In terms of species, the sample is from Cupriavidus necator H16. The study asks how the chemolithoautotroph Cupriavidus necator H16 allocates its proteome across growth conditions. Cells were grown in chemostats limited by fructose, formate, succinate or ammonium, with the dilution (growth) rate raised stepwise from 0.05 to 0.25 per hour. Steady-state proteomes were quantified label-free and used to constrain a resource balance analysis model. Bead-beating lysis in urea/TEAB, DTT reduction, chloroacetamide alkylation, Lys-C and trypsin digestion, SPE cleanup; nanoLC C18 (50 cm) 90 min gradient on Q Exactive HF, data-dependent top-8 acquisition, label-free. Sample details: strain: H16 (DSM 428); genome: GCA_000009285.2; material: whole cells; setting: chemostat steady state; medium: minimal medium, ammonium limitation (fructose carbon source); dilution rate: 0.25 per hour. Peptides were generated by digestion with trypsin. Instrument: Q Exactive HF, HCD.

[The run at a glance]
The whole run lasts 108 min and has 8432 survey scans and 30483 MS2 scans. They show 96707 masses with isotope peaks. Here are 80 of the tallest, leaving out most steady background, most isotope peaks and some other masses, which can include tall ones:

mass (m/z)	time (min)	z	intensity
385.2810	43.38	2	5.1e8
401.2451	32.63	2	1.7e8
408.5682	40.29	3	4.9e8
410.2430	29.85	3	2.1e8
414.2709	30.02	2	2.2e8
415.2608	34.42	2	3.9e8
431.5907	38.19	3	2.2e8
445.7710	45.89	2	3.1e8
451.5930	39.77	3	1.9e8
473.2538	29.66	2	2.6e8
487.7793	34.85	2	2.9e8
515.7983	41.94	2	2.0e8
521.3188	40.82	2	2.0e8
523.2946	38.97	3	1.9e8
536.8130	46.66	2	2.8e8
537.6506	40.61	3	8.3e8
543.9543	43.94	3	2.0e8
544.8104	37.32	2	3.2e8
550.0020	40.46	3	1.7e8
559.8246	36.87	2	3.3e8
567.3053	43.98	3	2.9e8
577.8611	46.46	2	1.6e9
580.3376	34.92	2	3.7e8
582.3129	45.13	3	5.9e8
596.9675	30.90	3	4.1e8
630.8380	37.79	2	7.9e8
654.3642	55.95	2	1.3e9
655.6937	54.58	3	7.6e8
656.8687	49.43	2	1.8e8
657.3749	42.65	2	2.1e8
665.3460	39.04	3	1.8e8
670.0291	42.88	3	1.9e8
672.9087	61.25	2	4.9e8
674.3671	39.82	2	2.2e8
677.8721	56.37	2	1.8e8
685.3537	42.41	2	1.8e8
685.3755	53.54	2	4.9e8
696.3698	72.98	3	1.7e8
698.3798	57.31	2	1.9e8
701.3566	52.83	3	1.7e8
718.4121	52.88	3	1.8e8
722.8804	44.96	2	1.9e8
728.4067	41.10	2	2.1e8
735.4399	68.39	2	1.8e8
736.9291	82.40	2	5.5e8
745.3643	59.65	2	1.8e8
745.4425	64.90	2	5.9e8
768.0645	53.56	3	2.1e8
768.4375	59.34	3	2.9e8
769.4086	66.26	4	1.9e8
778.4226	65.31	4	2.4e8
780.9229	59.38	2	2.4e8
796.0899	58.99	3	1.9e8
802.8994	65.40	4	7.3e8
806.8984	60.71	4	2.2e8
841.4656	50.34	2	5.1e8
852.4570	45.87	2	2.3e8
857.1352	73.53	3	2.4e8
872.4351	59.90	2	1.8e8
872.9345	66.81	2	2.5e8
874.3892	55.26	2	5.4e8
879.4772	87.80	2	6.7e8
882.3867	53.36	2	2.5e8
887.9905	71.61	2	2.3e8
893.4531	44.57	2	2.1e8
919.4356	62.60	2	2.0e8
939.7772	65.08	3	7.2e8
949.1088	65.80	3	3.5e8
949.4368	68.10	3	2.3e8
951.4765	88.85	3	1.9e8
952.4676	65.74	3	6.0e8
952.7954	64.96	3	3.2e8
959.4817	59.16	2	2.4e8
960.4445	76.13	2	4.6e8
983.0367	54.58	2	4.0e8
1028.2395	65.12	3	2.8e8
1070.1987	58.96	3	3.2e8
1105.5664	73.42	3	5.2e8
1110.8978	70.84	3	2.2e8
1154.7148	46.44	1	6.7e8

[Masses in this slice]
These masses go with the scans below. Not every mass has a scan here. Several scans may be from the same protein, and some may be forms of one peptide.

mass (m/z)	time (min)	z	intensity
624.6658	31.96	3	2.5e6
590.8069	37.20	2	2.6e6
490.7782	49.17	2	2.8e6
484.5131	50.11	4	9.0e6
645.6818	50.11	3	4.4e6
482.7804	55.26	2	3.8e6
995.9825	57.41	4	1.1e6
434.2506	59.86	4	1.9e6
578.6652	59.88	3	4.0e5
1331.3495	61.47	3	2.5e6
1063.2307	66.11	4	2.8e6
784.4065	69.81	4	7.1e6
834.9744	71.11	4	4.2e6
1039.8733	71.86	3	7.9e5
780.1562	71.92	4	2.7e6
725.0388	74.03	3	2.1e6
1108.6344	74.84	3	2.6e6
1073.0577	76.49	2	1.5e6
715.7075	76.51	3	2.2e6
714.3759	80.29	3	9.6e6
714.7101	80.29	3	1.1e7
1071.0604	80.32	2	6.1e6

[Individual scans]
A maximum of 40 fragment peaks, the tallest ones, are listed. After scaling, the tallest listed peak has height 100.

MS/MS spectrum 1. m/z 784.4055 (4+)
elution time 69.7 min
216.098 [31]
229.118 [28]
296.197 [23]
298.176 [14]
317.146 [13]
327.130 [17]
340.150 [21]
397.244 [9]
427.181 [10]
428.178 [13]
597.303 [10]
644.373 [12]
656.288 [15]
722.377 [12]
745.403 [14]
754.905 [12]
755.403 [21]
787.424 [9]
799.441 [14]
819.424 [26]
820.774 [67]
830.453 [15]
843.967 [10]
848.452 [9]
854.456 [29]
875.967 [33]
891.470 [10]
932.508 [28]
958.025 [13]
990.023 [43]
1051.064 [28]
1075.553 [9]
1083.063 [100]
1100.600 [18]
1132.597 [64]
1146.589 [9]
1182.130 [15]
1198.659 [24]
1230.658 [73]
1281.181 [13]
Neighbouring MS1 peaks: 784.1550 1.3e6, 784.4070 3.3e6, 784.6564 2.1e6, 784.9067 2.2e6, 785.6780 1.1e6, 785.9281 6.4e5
Proposed peptide: EVESQTPVVWDILEEVIREHPVM[+15.9949]LNR with an M+1 precursor (90%)
Fragment assignments: y6 745.403, y12^2 754.905, y13^2 819.424, y14^2 875.967, y15^2 932.508, y16^2 990.023, y17^2 1083.063, y17^3 722.377, y18^2 1132.597, y18^3 755.403, y19^2 1182.130, y20^2 1230.658, y20^3 820.774, y21^2 1281.181, y21^3 854.456, b2 229.118, y13-CH4SO^2 787.424, y14-CH4SO^2 843.967, y16-CH4SO^2 958.025, y17-CH4SO^2 1051.064, y18-CH4SO^2 1100.600, y20-CH4SO^2 1198.659, b3-H2O 340.150, b4-H2O 427.181, b6-H2O 656.288, int. SQ 216.098, int. PVV 296.197, int. TPV 298.176, int. SQT 317.146, int. TPVV 397.244, int. PVVWD 597.303

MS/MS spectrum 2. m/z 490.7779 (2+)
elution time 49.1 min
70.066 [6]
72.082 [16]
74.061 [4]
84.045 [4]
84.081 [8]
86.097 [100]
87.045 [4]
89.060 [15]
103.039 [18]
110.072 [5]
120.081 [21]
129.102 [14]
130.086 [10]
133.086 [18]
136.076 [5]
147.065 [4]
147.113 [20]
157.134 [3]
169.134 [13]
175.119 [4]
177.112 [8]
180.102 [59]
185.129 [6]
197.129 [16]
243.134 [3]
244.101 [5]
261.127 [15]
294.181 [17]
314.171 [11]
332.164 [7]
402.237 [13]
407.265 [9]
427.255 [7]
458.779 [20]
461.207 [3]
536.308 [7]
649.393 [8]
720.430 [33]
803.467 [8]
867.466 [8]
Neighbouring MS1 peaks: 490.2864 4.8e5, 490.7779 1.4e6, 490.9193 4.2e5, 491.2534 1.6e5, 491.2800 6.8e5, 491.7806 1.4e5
Proposed peptide: LM[+15.9949]ALELFK (99%)
Fragment assignments: y1 147.113, y2 294.181, y3 407.265, y4 536.308, y5 649.393, y6 720.430, y7 867.466, b2 261.127, b3 332.164, y1-H2O 129.102, y1-NH3 130.086, y7-CH4SO 803.467, b2-CH4SO 197.129, precursor-CH4SO^2 458.779, int. AL-CO 157.134, int. AL 185.129, int. LE 243.134, int. ALE 314.171, int. ALEL 427.255, int. M[+15.9949]ALE 461.207, immonium E-H2O 84.045, immonium K-NH3 84.081, immonium L/I 86.097, immonium F 120.081

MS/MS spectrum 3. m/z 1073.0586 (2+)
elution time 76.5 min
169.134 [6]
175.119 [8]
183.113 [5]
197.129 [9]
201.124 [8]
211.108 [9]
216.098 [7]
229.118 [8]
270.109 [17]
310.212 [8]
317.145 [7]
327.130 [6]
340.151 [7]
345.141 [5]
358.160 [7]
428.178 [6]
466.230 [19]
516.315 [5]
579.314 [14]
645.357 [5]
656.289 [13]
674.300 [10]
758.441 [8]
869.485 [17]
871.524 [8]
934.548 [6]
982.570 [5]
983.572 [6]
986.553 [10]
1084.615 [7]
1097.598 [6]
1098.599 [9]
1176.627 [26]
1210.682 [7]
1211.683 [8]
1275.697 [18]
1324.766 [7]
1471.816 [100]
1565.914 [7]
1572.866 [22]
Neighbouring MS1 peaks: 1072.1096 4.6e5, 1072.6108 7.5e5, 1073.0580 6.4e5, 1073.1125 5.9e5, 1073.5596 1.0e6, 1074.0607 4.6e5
Proposed peptide: EVESQTPVVW[+3.9949]DILEEVIR (90%)
Fragment assignments: y1 175.119, y4 516.315, y5 645.357, y6 758.441, y7 871.524, y8 986.553, y9 1176.627, y10 1275.697, y12 1471.816, y13 1572.866, b2 229.118, b3 358.160, b6 674.300, b2-H2O 211.108, b3-H2O 340.151, b6-H2O 656.289, a2 201.124, int. PV-CO 169.134, int. PV 197.129, int. SQ 216.098, int. SQT 317.145, int. ESQ-H2O 327.130, int. ESQ 345.141

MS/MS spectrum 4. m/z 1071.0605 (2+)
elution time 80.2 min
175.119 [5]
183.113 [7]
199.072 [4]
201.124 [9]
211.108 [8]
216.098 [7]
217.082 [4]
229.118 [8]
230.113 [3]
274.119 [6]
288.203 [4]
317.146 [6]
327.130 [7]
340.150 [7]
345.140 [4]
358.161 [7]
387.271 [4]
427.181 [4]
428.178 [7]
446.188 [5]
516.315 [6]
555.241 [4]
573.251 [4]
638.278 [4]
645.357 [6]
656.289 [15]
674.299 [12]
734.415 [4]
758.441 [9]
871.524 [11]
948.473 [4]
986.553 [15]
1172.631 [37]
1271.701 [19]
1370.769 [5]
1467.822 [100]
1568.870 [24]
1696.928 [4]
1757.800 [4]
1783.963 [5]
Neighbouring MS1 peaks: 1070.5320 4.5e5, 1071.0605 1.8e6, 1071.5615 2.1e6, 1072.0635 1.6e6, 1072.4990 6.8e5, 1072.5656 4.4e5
Against scan 3, this peptide measures about 4.00 Da lighter. The peaks in common include scan 3's b3, b6, y1, y4, y5, y6, y7 and y8. Moved by the same mass: scan 3's y9 to 1172.631, y10 to 1271.701, y12 to 1467.822, y13 to 1568.870.
Proposed peptide: EVESQTPVVWDILEEVIR (99%)
Fragment assignments: y1 175.119, y2 288.203, y3 387.271, y4 516.315, y5 645.357, y6 758.441, y7 871.524, y8 986.553, y9 1172.631, y10 1271.701, y11 1370.769, y12 1467.822, y12^2 734.415, y13 1568.870, y14 1696.928, y15 1783.963, b2 229.118, b3 358.161, b5 573.251, b6 674.299, b2-H2O 211.108, b3-H2O 340.150, b4-H2O 427.181, b5-H2O 555.241, b6-H2O 656.289, a2 201.124, int. ES-H2O 199.072, int. SQ 216.098, int. ES 217.082, int. QT 230.113, int. SQT 317.146, int. ESQ-H2O 327.130, int. ESQ 345.140, int. ESQT 446.188

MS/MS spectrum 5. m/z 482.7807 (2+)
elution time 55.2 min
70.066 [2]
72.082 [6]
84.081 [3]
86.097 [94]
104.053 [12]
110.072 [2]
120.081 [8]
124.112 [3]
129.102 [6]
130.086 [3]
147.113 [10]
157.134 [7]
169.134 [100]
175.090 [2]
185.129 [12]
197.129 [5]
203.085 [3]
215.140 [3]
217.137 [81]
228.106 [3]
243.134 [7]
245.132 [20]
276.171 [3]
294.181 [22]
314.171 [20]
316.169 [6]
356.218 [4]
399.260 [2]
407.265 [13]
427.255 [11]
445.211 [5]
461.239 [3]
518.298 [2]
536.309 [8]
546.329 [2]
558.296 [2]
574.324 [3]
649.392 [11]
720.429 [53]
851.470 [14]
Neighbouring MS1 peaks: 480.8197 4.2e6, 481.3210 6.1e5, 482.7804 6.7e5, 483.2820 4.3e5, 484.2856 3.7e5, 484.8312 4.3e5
Against scan 2, this peptide measures about 15.99 Da lighter. Shared peaks include scan 2's y1, y2, y3, y4, y5 and y6. Moved by the same mass: scan 2's b2 to 245.132, b3 to 316.169, y7 to 851.470.
Proposed peptide: LMALELFK (99%)
Fragment assignments: y1 147.113, y2 294.181, y3 407.265, y4 536.309, y5 649.392, y6 720.429, y7 851.470, b2 245.132, b3 316.169, b5 558.296, y1-H2O 129.102, y1-NH3 130.086, y2-H2O 276.171, y4-H2O 518.298, a2 217.137, int. AL-CO 157.134, int. MA-CO 175.090, int. AL 185.129, int. MA 203.085, int. LE-CO 215.140, int. LE 243.134, int. ALE 314.171, int. LEL 356.218, int. ALEL 427.255, int. MALE 445.211, immonium K-NH3 84.081, immonium L/I 86.097, immonium M 104.053, immonium F 120.081

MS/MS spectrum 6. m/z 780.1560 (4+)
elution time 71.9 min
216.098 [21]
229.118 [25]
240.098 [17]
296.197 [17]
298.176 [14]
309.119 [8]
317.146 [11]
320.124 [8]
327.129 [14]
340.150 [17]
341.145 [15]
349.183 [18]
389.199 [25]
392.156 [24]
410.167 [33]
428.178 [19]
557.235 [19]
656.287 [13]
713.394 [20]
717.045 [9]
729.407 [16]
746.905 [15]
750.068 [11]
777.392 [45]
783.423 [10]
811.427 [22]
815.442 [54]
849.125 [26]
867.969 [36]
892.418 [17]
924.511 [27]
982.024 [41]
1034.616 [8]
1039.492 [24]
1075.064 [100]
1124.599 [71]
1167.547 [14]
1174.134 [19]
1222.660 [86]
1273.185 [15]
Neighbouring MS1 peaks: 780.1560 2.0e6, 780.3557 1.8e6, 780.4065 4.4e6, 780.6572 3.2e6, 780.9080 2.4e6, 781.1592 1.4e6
Proposed peptide: EVESQTPVVWDILEEVIREHPVMLNR (90%)
Fragment assignments: y6 729.407, y12^2 746.905, y13^2 811.427, y14^2 867.969, y15^2 924.511, y16^2 982.024, y17^2 1075.064, y17^3 717.045, y18^2 1124.599, y18^3 750.068, y19^2 1174.134, y20^2 1222.660, y20^3 815.442, y21^2 1273.185, y21^3 849.125, b2 229.118, b3-H2O 340.150, b6-H2O 656.287, int. SQ 216.098, int. PVV 296.197, int. TPV 298.176, int. SQT 317.146

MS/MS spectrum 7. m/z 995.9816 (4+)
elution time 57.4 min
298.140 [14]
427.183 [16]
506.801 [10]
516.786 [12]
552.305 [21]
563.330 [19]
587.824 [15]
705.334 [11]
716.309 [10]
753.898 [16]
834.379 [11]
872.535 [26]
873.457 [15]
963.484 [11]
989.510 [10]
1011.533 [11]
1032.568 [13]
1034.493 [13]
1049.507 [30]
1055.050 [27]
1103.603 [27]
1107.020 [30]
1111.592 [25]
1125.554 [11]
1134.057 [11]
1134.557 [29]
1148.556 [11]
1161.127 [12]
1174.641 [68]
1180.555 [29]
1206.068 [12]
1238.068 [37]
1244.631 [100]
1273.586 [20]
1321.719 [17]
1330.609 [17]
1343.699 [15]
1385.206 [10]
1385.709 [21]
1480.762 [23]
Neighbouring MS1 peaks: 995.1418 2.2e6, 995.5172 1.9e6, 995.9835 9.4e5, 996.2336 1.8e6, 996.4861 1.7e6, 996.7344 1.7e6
Proposed peptide: AIQLHPLVC[+57.0215]AAFNADFDGDQM[+15.9949]AVHVPLSLEAQMEAR (99%)
Fragment assignments: y6 705.334, y7 834.379, y9 1034.493, y11 1244.631, y12 1343.699, y13 1480.762, y17^2 963.484, y19^2 1049.507, y20^2 1107.020, y21^2 1180.555, y22^2 1238.068, y23^2 1273.586, y24^2 1330.609, b5 563.330, b8 872.535, b9 1032.568, b9^2 516.786, b10 1103.603, b10^2 552.305, b11 1174.641, b11^2 587.824, b12 1321.719, b14^2 753.898, y21-CH4SO^2 1148.556, y22-CH4SO^2 1206.068

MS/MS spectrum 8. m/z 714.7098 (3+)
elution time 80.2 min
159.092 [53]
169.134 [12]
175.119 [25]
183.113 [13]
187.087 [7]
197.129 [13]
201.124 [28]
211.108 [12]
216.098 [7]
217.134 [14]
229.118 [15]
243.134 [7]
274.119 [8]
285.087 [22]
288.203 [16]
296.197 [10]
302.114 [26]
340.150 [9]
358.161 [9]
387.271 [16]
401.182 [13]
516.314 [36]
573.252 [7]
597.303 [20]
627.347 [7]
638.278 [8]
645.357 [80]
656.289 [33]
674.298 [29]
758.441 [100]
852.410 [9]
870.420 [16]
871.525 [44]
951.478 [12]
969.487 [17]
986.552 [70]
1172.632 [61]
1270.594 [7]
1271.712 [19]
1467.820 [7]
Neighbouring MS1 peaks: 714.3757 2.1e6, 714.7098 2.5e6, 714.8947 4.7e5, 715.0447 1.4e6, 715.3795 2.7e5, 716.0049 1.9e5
Proposed peptide: EVESQTPVVWDILEEVIR with an M+1 precursor (99%)
Fragment assignments: y1 175.119, y2 288.203, y3 387.271, y4 516.314, y5 645.357, y6 758.441, y7 871.525, y8 986.552, y9 1172.632, y12 1467.820, b2 229.118, b3 358.161, b5 573.252, b6 674.298, b8 870.420, b9 969.487, b11 1270.594, y5-H2O 627.347, b2-H2O 211.108, b3-H2O 340.150, b6-H2O 656.289, b8-H2O 852.410, b9-H2O 951.478, a2 201.124, int. PV-CO 169.134, int. PV 197.129, int. SQ 216.098, int. LE 243.134, int. WD-CO 274.119, int. PVV 296.197, int. WD 302.114, int. VWD 401.182, int. PVVWD 597.303, immonium W 159.092

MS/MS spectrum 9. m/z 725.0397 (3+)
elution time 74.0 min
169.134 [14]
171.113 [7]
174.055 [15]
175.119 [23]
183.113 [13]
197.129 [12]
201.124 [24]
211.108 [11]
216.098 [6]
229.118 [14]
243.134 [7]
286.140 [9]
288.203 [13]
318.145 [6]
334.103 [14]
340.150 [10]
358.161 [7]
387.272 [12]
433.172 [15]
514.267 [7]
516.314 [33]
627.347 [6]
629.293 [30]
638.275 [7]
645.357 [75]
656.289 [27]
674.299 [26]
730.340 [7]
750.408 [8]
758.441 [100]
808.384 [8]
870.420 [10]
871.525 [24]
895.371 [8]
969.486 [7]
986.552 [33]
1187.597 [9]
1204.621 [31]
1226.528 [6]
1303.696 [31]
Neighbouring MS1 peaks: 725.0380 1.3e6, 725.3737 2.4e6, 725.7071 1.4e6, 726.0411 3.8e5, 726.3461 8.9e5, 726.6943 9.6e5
Compared with scan 4, this peptide measures about 31.99 Da heavier. Recurring here: that scan's y1, y2, y3, y4, y5, y6, y7 and y8. Moved by the same mass, divided by the ion's charge: that scan's y9 to 1204.621, y10 to 1303.696, y12^2 to 750.408.
Proposed peptide: EVESQTPVVW[+31.9898]DILEEVIR (90%)
Fragment assignments: y1 175.119, y2 288.203, y3 387.272, y4 516.314, y5 645.357, y6 758.441, y7 871.525, y8 986.552, y9 1204.621, y10 1303.696, y12^2 750.408, b2 229.118, b3 358.161, b6 674.299, b8 870.420, b9 969.486, y5-H2O 627.347, y9-NH3 1187.597, b2-H2O 211.108, b3-H2O 340.150, b6-H2O 656.289, a2 201.124, int. PV-CO 169.134, int. PV 197.129, int. SQ 216.098, int. LE 243.134, int. VW[+31.9898] 318.145, int. W[+31.9898]D 334.103, int. VW[+31.9898]D 433.172, int. PVVW[+31.9898] 514.267, int. PVVW[+31.9898]D 629.293

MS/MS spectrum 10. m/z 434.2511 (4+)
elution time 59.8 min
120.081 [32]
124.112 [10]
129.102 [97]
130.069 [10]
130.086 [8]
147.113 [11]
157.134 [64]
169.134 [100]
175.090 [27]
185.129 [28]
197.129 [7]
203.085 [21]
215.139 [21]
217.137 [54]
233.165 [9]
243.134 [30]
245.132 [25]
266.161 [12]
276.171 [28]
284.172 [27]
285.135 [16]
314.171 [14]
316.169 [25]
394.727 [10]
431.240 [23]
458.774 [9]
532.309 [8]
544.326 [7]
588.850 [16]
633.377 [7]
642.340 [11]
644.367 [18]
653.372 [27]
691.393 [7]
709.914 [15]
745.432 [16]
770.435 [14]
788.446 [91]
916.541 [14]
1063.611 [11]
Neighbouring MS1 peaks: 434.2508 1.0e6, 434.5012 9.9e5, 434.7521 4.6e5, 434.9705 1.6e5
Relative to scan 5, this peptide measures about 769.43 Da heavier. The peaks in common include scan 5's b2, b3 and y1. Moved by the same mass: that scan's y2 to 1063.611 (y8 here).
Proposed peptide: LMALELFKPFIFHK (99%)
Fragment assignments: y1 147.113, y2 284.172, y3 431.240, y4 544.326, y5 691.393, y6 788.446, y6^2 394.727, y7 916.541, y7^2 458.774, y8 1063.611, y8^2 532.309, y9^2 588.850, y10^2 653.372, y11^2 709.914, y12^2 745.432, b2 245.132, b3 316.169, y1-H2O 129.102, y1-NH3 130.086, y2-H2O 266.161, y10-H2O^2 644.367, a2 217.137, int. AL-CO 157.134, int. MA-CO 175.090, int. AL 185.129, int. MA 203.085, int. LE-CO 215.139, int. LE 243.134, int. FK 276.171, int. FH 285.135, int. ALE 314.171, int. PFIFH 642.340, immonium F 120.081

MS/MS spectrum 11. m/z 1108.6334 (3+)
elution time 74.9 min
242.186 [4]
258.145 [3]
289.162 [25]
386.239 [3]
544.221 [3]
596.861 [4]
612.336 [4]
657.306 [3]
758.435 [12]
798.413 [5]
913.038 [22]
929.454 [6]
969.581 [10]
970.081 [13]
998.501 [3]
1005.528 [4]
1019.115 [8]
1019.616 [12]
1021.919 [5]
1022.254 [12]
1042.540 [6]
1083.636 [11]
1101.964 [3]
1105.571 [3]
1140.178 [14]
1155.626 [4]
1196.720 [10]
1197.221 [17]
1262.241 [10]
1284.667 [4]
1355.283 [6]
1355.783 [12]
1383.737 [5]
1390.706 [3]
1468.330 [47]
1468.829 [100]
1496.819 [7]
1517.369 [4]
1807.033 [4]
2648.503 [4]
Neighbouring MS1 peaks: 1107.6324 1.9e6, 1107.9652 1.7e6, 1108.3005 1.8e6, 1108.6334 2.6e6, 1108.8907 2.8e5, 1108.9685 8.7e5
Proposed peptide: SGIKPEWMILEVLPVLPPELRPLVPLDGGR with an M+3 precursor (90%)
Fragment assignments: y3 289.162, y11^2 596.861, y14^2 758.435, y17^2 913.038, y18^2 969.581, y19^2 1019.115, y20^2 1083.636, y21^2 1140.178, y22^2 1196.720, y23^2 1262.241, y24^2 1355.283, y26^2 1468.330, y27^3 1021.919, b3 258.145, b4 386.239, b6 612.336, b7 798.413, b8 929.454, b9 1042.540, b10 1155.626, b11 1284.667, b12 1383.737, b13 1496.819, a13 1468.829, precursor-NH3^3 1101.964, int. IK 242.186, int. PEWM 544.221, int. PEWMI 657.306, y18^2 13C 970.081, y19^2 13C 1019.616, y27^3 13C 1022.254, y22^2 13C 1197.221, y24^2 13C 1355.783

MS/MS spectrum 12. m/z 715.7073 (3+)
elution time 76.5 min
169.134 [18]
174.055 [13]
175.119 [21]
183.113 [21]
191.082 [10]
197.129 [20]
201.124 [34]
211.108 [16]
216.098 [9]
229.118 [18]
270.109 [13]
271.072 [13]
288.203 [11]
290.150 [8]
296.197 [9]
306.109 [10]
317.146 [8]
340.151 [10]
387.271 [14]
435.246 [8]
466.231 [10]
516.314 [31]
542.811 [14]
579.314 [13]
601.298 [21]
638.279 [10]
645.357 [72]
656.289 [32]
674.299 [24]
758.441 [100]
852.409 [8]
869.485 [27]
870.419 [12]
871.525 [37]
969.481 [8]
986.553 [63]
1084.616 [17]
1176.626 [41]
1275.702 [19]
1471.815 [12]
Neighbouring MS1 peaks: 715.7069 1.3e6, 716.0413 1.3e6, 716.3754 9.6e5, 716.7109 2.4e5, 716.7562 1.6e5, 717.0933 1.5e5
The same neutral mass as scan 3, at another charge and at about the same time. Shared peaks include that scan's y4, y5, y6, y7, y8, y9, y10 and y12.
Proposed peptide: EVESQTPVVW[+3.9949]DILEEVIR (90%)
Fragment assignments: y1 175.119, y2 288.203, y3 387.271, y4 516.314, y5 645.357, y6 758.441, y7 871.525, y8 986.553, y9 1176.626, y10 1275.702, y12 1471.815, b2 229.118, b6 674.299, b8 870.419, b9 969.481, b2-H2O 211.108, b3-H2O 340.151, b6-H2O 656.289, b8-H2O 852.409, a2 201.124, int. PV-CO 169.134, int. PV 197.129, int. SQ 216.098, int. VW[+3.9949] 290.150, int. PVV 296.197, int. W[+3.9949]D 306.109, int. SQT 317.146, int. PVVW[+3.9949]D 601.298

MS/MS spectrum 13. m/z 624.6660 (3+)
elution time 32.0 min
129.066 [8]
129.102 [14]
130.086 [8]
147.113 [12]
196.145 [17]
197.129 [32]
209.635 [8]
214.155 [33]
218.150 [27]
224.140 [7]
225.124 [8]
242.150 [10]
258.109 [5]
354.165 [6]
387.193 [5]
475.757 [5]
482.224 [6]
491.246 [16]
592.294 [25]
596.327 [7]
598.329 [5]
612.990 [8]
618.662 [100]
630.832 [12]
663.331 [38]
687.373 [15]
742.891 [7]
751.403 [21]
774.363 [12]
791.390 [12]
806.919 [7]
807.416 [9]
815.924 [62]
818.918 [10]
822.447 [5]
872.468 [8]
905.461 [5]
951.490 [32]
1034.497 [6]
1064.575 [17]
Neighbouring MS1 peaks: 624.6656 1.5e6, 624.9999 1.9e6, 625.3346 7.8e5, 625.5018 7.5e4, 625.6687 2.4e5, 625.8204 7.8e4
Proposed peptide: QIEQIRAELQATGSEAK (99%)
Fragment assignments: y1 147.113, y2 218.150, y5 491.246, y6 592.294, y7 663.331, y8 791.390, y12^2 630.832, y13^2 687.373, y14^2 751.403, y15^2 815.924, y16^2 872.468, b2 242.150, y1-H2O 129.102, y1-NH3 130.086, y8-NH3 774.363, y8-H2O^2 387.193, y14-NH3^2 742.891, y15-H2O^2 806.919, y15-NH3^2 807.416, b2-H2O 224.140, b2-NH3 225.124, b3-NH3 354.165, b4-NH3 482.224, b7-NH3 822.447, b8-NH3 951.490, b8-H2O^2 475.757, b9-NH3 1064.575, b10-H2O^2 596.327, b15-H2O^2 818.918, a2 214.155, precursor-H2O^3 618.662, int. EQ 258.109

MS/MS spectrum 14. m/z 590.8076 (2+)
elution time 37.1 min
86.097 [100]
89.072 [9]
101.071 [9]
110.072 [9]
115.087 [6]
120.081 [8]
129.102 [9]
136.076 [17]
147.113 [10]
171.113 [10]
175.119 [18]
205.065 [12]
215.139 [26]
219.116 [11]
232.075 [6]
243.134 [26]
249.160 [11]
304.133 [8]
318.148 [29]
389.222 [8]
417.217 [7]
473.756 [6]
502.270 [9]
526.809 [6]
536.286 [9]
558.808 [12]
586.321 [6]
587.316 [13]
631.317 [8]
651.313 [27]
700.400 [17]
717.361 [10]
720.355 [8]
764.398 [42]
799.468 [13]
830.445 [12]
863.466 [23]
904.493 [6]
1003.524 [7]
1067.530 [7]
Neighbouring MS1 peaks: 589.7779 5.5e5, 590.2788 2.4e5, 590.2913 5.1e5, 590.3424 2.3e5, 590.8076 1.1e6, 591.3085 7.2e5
Proposed peptide: LGM[+15.9949]VLDM[+15.9949]TLR (99%)
Fragment assignments: y1 175.119, y4 536.286, y5 651.313, y6 764.398, y7 863.466, y9 1067.530, b2 171.113, b3 318.148, b4 417.217, y5-CH4SO 587.316, y6-CH4SO 700.400, y7-CH4SO 799.468, y9-CH4SO 1003.524, a4 389.222, precursor-CH4SO^2 558.808, int. GM[+15.9949] 205.065, int. TL 215.139, int. GM[+15.9949]V 304.133, immonium L/I 86.097

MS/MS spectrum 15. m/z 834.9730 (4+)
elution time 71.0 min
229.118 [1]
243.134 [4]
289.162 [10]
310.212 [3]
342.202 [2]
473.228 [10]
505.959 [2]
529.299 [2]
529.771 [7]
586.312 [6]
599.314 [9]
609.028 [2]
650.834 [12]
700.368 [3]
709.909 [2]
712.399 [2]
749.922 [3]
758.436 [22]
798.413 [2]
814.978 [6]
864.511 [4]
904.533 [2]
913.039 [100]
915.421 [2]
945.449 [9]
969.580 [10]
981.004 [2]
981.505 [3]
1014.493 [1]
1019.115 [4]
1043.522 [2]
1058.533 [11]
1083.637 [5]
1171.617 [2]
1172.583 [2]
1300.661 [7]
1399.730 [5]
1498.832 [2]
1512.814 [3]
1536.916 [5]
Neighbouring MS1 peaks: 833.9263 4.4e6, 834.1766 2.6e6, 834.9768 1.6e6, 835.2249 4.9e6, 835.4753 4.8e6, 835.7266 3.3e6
Proposed peptide: SGIKPEWM[+15.9949]ILEVLPVLPPELRPLVPLDGGR (90%)
Fragment assignments: y3 289.162, y13^2 709.909, y14^2 758.436, y14^3 505.959, y15^2 814.978, y16^2 864.511, y17^2 913.039, y17^3 609.028, y18^2 969.580, y19^2 1019.115, y20^2 1083.637, b7 798.413, b8 945.449, b8^2 473.228, b9 1058.533, b9^2 529.771, b10 1171.617, b10^2 586.312, b11 1300.661, b11^2 650.834, b12 1399.730, b12^2 700.368, b13 1512.814, y14-NH3 1498.832, y14-NH3^2 749.922, y17-NH3^2 904.533, int. EV 229.118, int. LE 243.134, int. VLP 310.212, int. LEV 342.202

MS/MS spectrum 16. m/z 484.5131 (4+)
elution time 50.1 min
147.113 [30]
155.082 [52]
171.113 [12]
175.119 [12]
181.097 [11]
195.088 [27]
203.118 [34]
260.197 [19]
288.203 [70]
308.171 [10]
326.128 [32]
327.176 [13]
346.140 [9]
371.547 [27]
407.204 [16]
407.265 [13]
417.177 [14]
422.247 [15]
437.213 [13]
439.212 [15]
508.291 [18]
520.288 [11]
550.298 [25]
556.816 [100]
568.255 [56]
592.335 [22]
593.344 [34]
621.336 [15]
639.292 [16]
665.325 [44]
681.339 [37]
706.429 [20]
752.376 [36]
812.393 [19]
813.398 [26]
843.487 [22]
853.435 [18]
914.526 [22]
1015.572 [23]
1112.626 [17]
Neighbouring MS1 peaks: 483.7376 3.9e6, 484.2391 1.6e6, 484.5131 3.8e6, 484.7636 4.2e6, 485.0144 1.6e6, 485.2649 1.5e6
Proposed peptide: MGHIELAAPTAHIWFLK (99%)
Fragment assignments: y1 147.113, y2 260.197, y3 407.265, y4 593.344, y5 706.429, y6 843.487, y6^2 422.247, y7 914.526, y8 1015.572, y8^2 508.291, y9 1112.626, y9^2 556.816, y9^3 371.547, y10^2 592.335, b3 326.128, b4 439.212, b5 568.255, b6 681.339, b7 752.376, int. GH 195.088, int. GHI 308.171, int. PTAH 407.204, int. GHIE 437.213, int. PTAHI 520.288

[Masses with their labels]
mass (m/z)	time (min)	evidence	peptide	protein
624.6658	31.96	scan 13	QIEQIRAELQATGSEAK	rpoC
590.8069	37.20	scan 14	LGM[+15.9949]VLDM[+15.9949]TLR	rpoC
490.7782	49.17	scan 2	LM[+15.9949]ALELFK	rpoC
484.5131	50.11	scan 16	MGHIELAAPTAHIWFLK	rpoC
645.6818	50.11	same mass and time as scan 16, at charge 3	MGHIELAAPTAHIWFLK	rpoC
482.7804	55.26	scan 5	LMALELFK	rpoC
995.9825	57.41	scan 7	AIQLHPLVC[+57.0215]AAFNADFDGDQM[+15.9949]AVHVPLSLEAQMEAR	rpoC
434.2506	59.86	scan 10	LMALELFKPFIFHK	rpoC
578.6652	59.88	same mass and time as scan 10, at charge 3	LMALELFKPFIFHK	rpoC
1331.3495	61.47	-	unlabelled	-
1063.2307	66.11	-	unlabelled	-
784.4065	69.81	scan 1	EVESQTPVVWDILEEVIREHPVM[+15.9949]LNR with an M+1 precursor	rpoC
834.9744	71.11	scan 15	SGIKPEWM[+15.9949]ILEVLPVLPPELRPLVPLDGGR	rpoC
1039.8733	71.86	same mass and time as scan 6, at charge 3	EVESQTPVVWDILEEVIREHPVMLNR	rpoC
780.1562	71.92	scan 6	EVESQTPVVWDILEEVIREHPVMLNR	rpoC
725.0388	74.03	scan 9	EVESQTPVVW[+31.9898]DILEEVIR	rpoC
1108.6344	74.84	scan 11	SGIKPEWMILEVLPVLPPELRPLVPLDGGR with an M+3 precursor	rpoC
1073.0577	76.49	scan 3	EVESQTPVVW[+3.9949]DILEEVIR	rpoC
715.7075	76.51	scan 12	EVESQTPVVW[+3.9949]DILEEVIR	rpoC
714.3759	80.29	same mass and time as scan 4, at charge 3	EVESQTPVVWDILEEVIR	rpoC
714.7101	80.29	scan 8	EVESQTPVVWDILEEVIR with an M+1 precursor	rpoC
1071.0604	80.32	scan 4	EVESQTPVVWDILEEVIR	rpoC

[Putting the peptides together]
- Scans 1, 2, 3, 4, 5, 6, 7, 8, 9, 10, 11, 12, 13, 14, 15 and 16: 9 peptides of DNA-directed RNA polymerase subunit beta' (rpoC, Q0K607). These scans cover residues 102-118, 124-133, 198-214, 231-260, 372-385, 401-426 and 447-482 of its 1415 residues.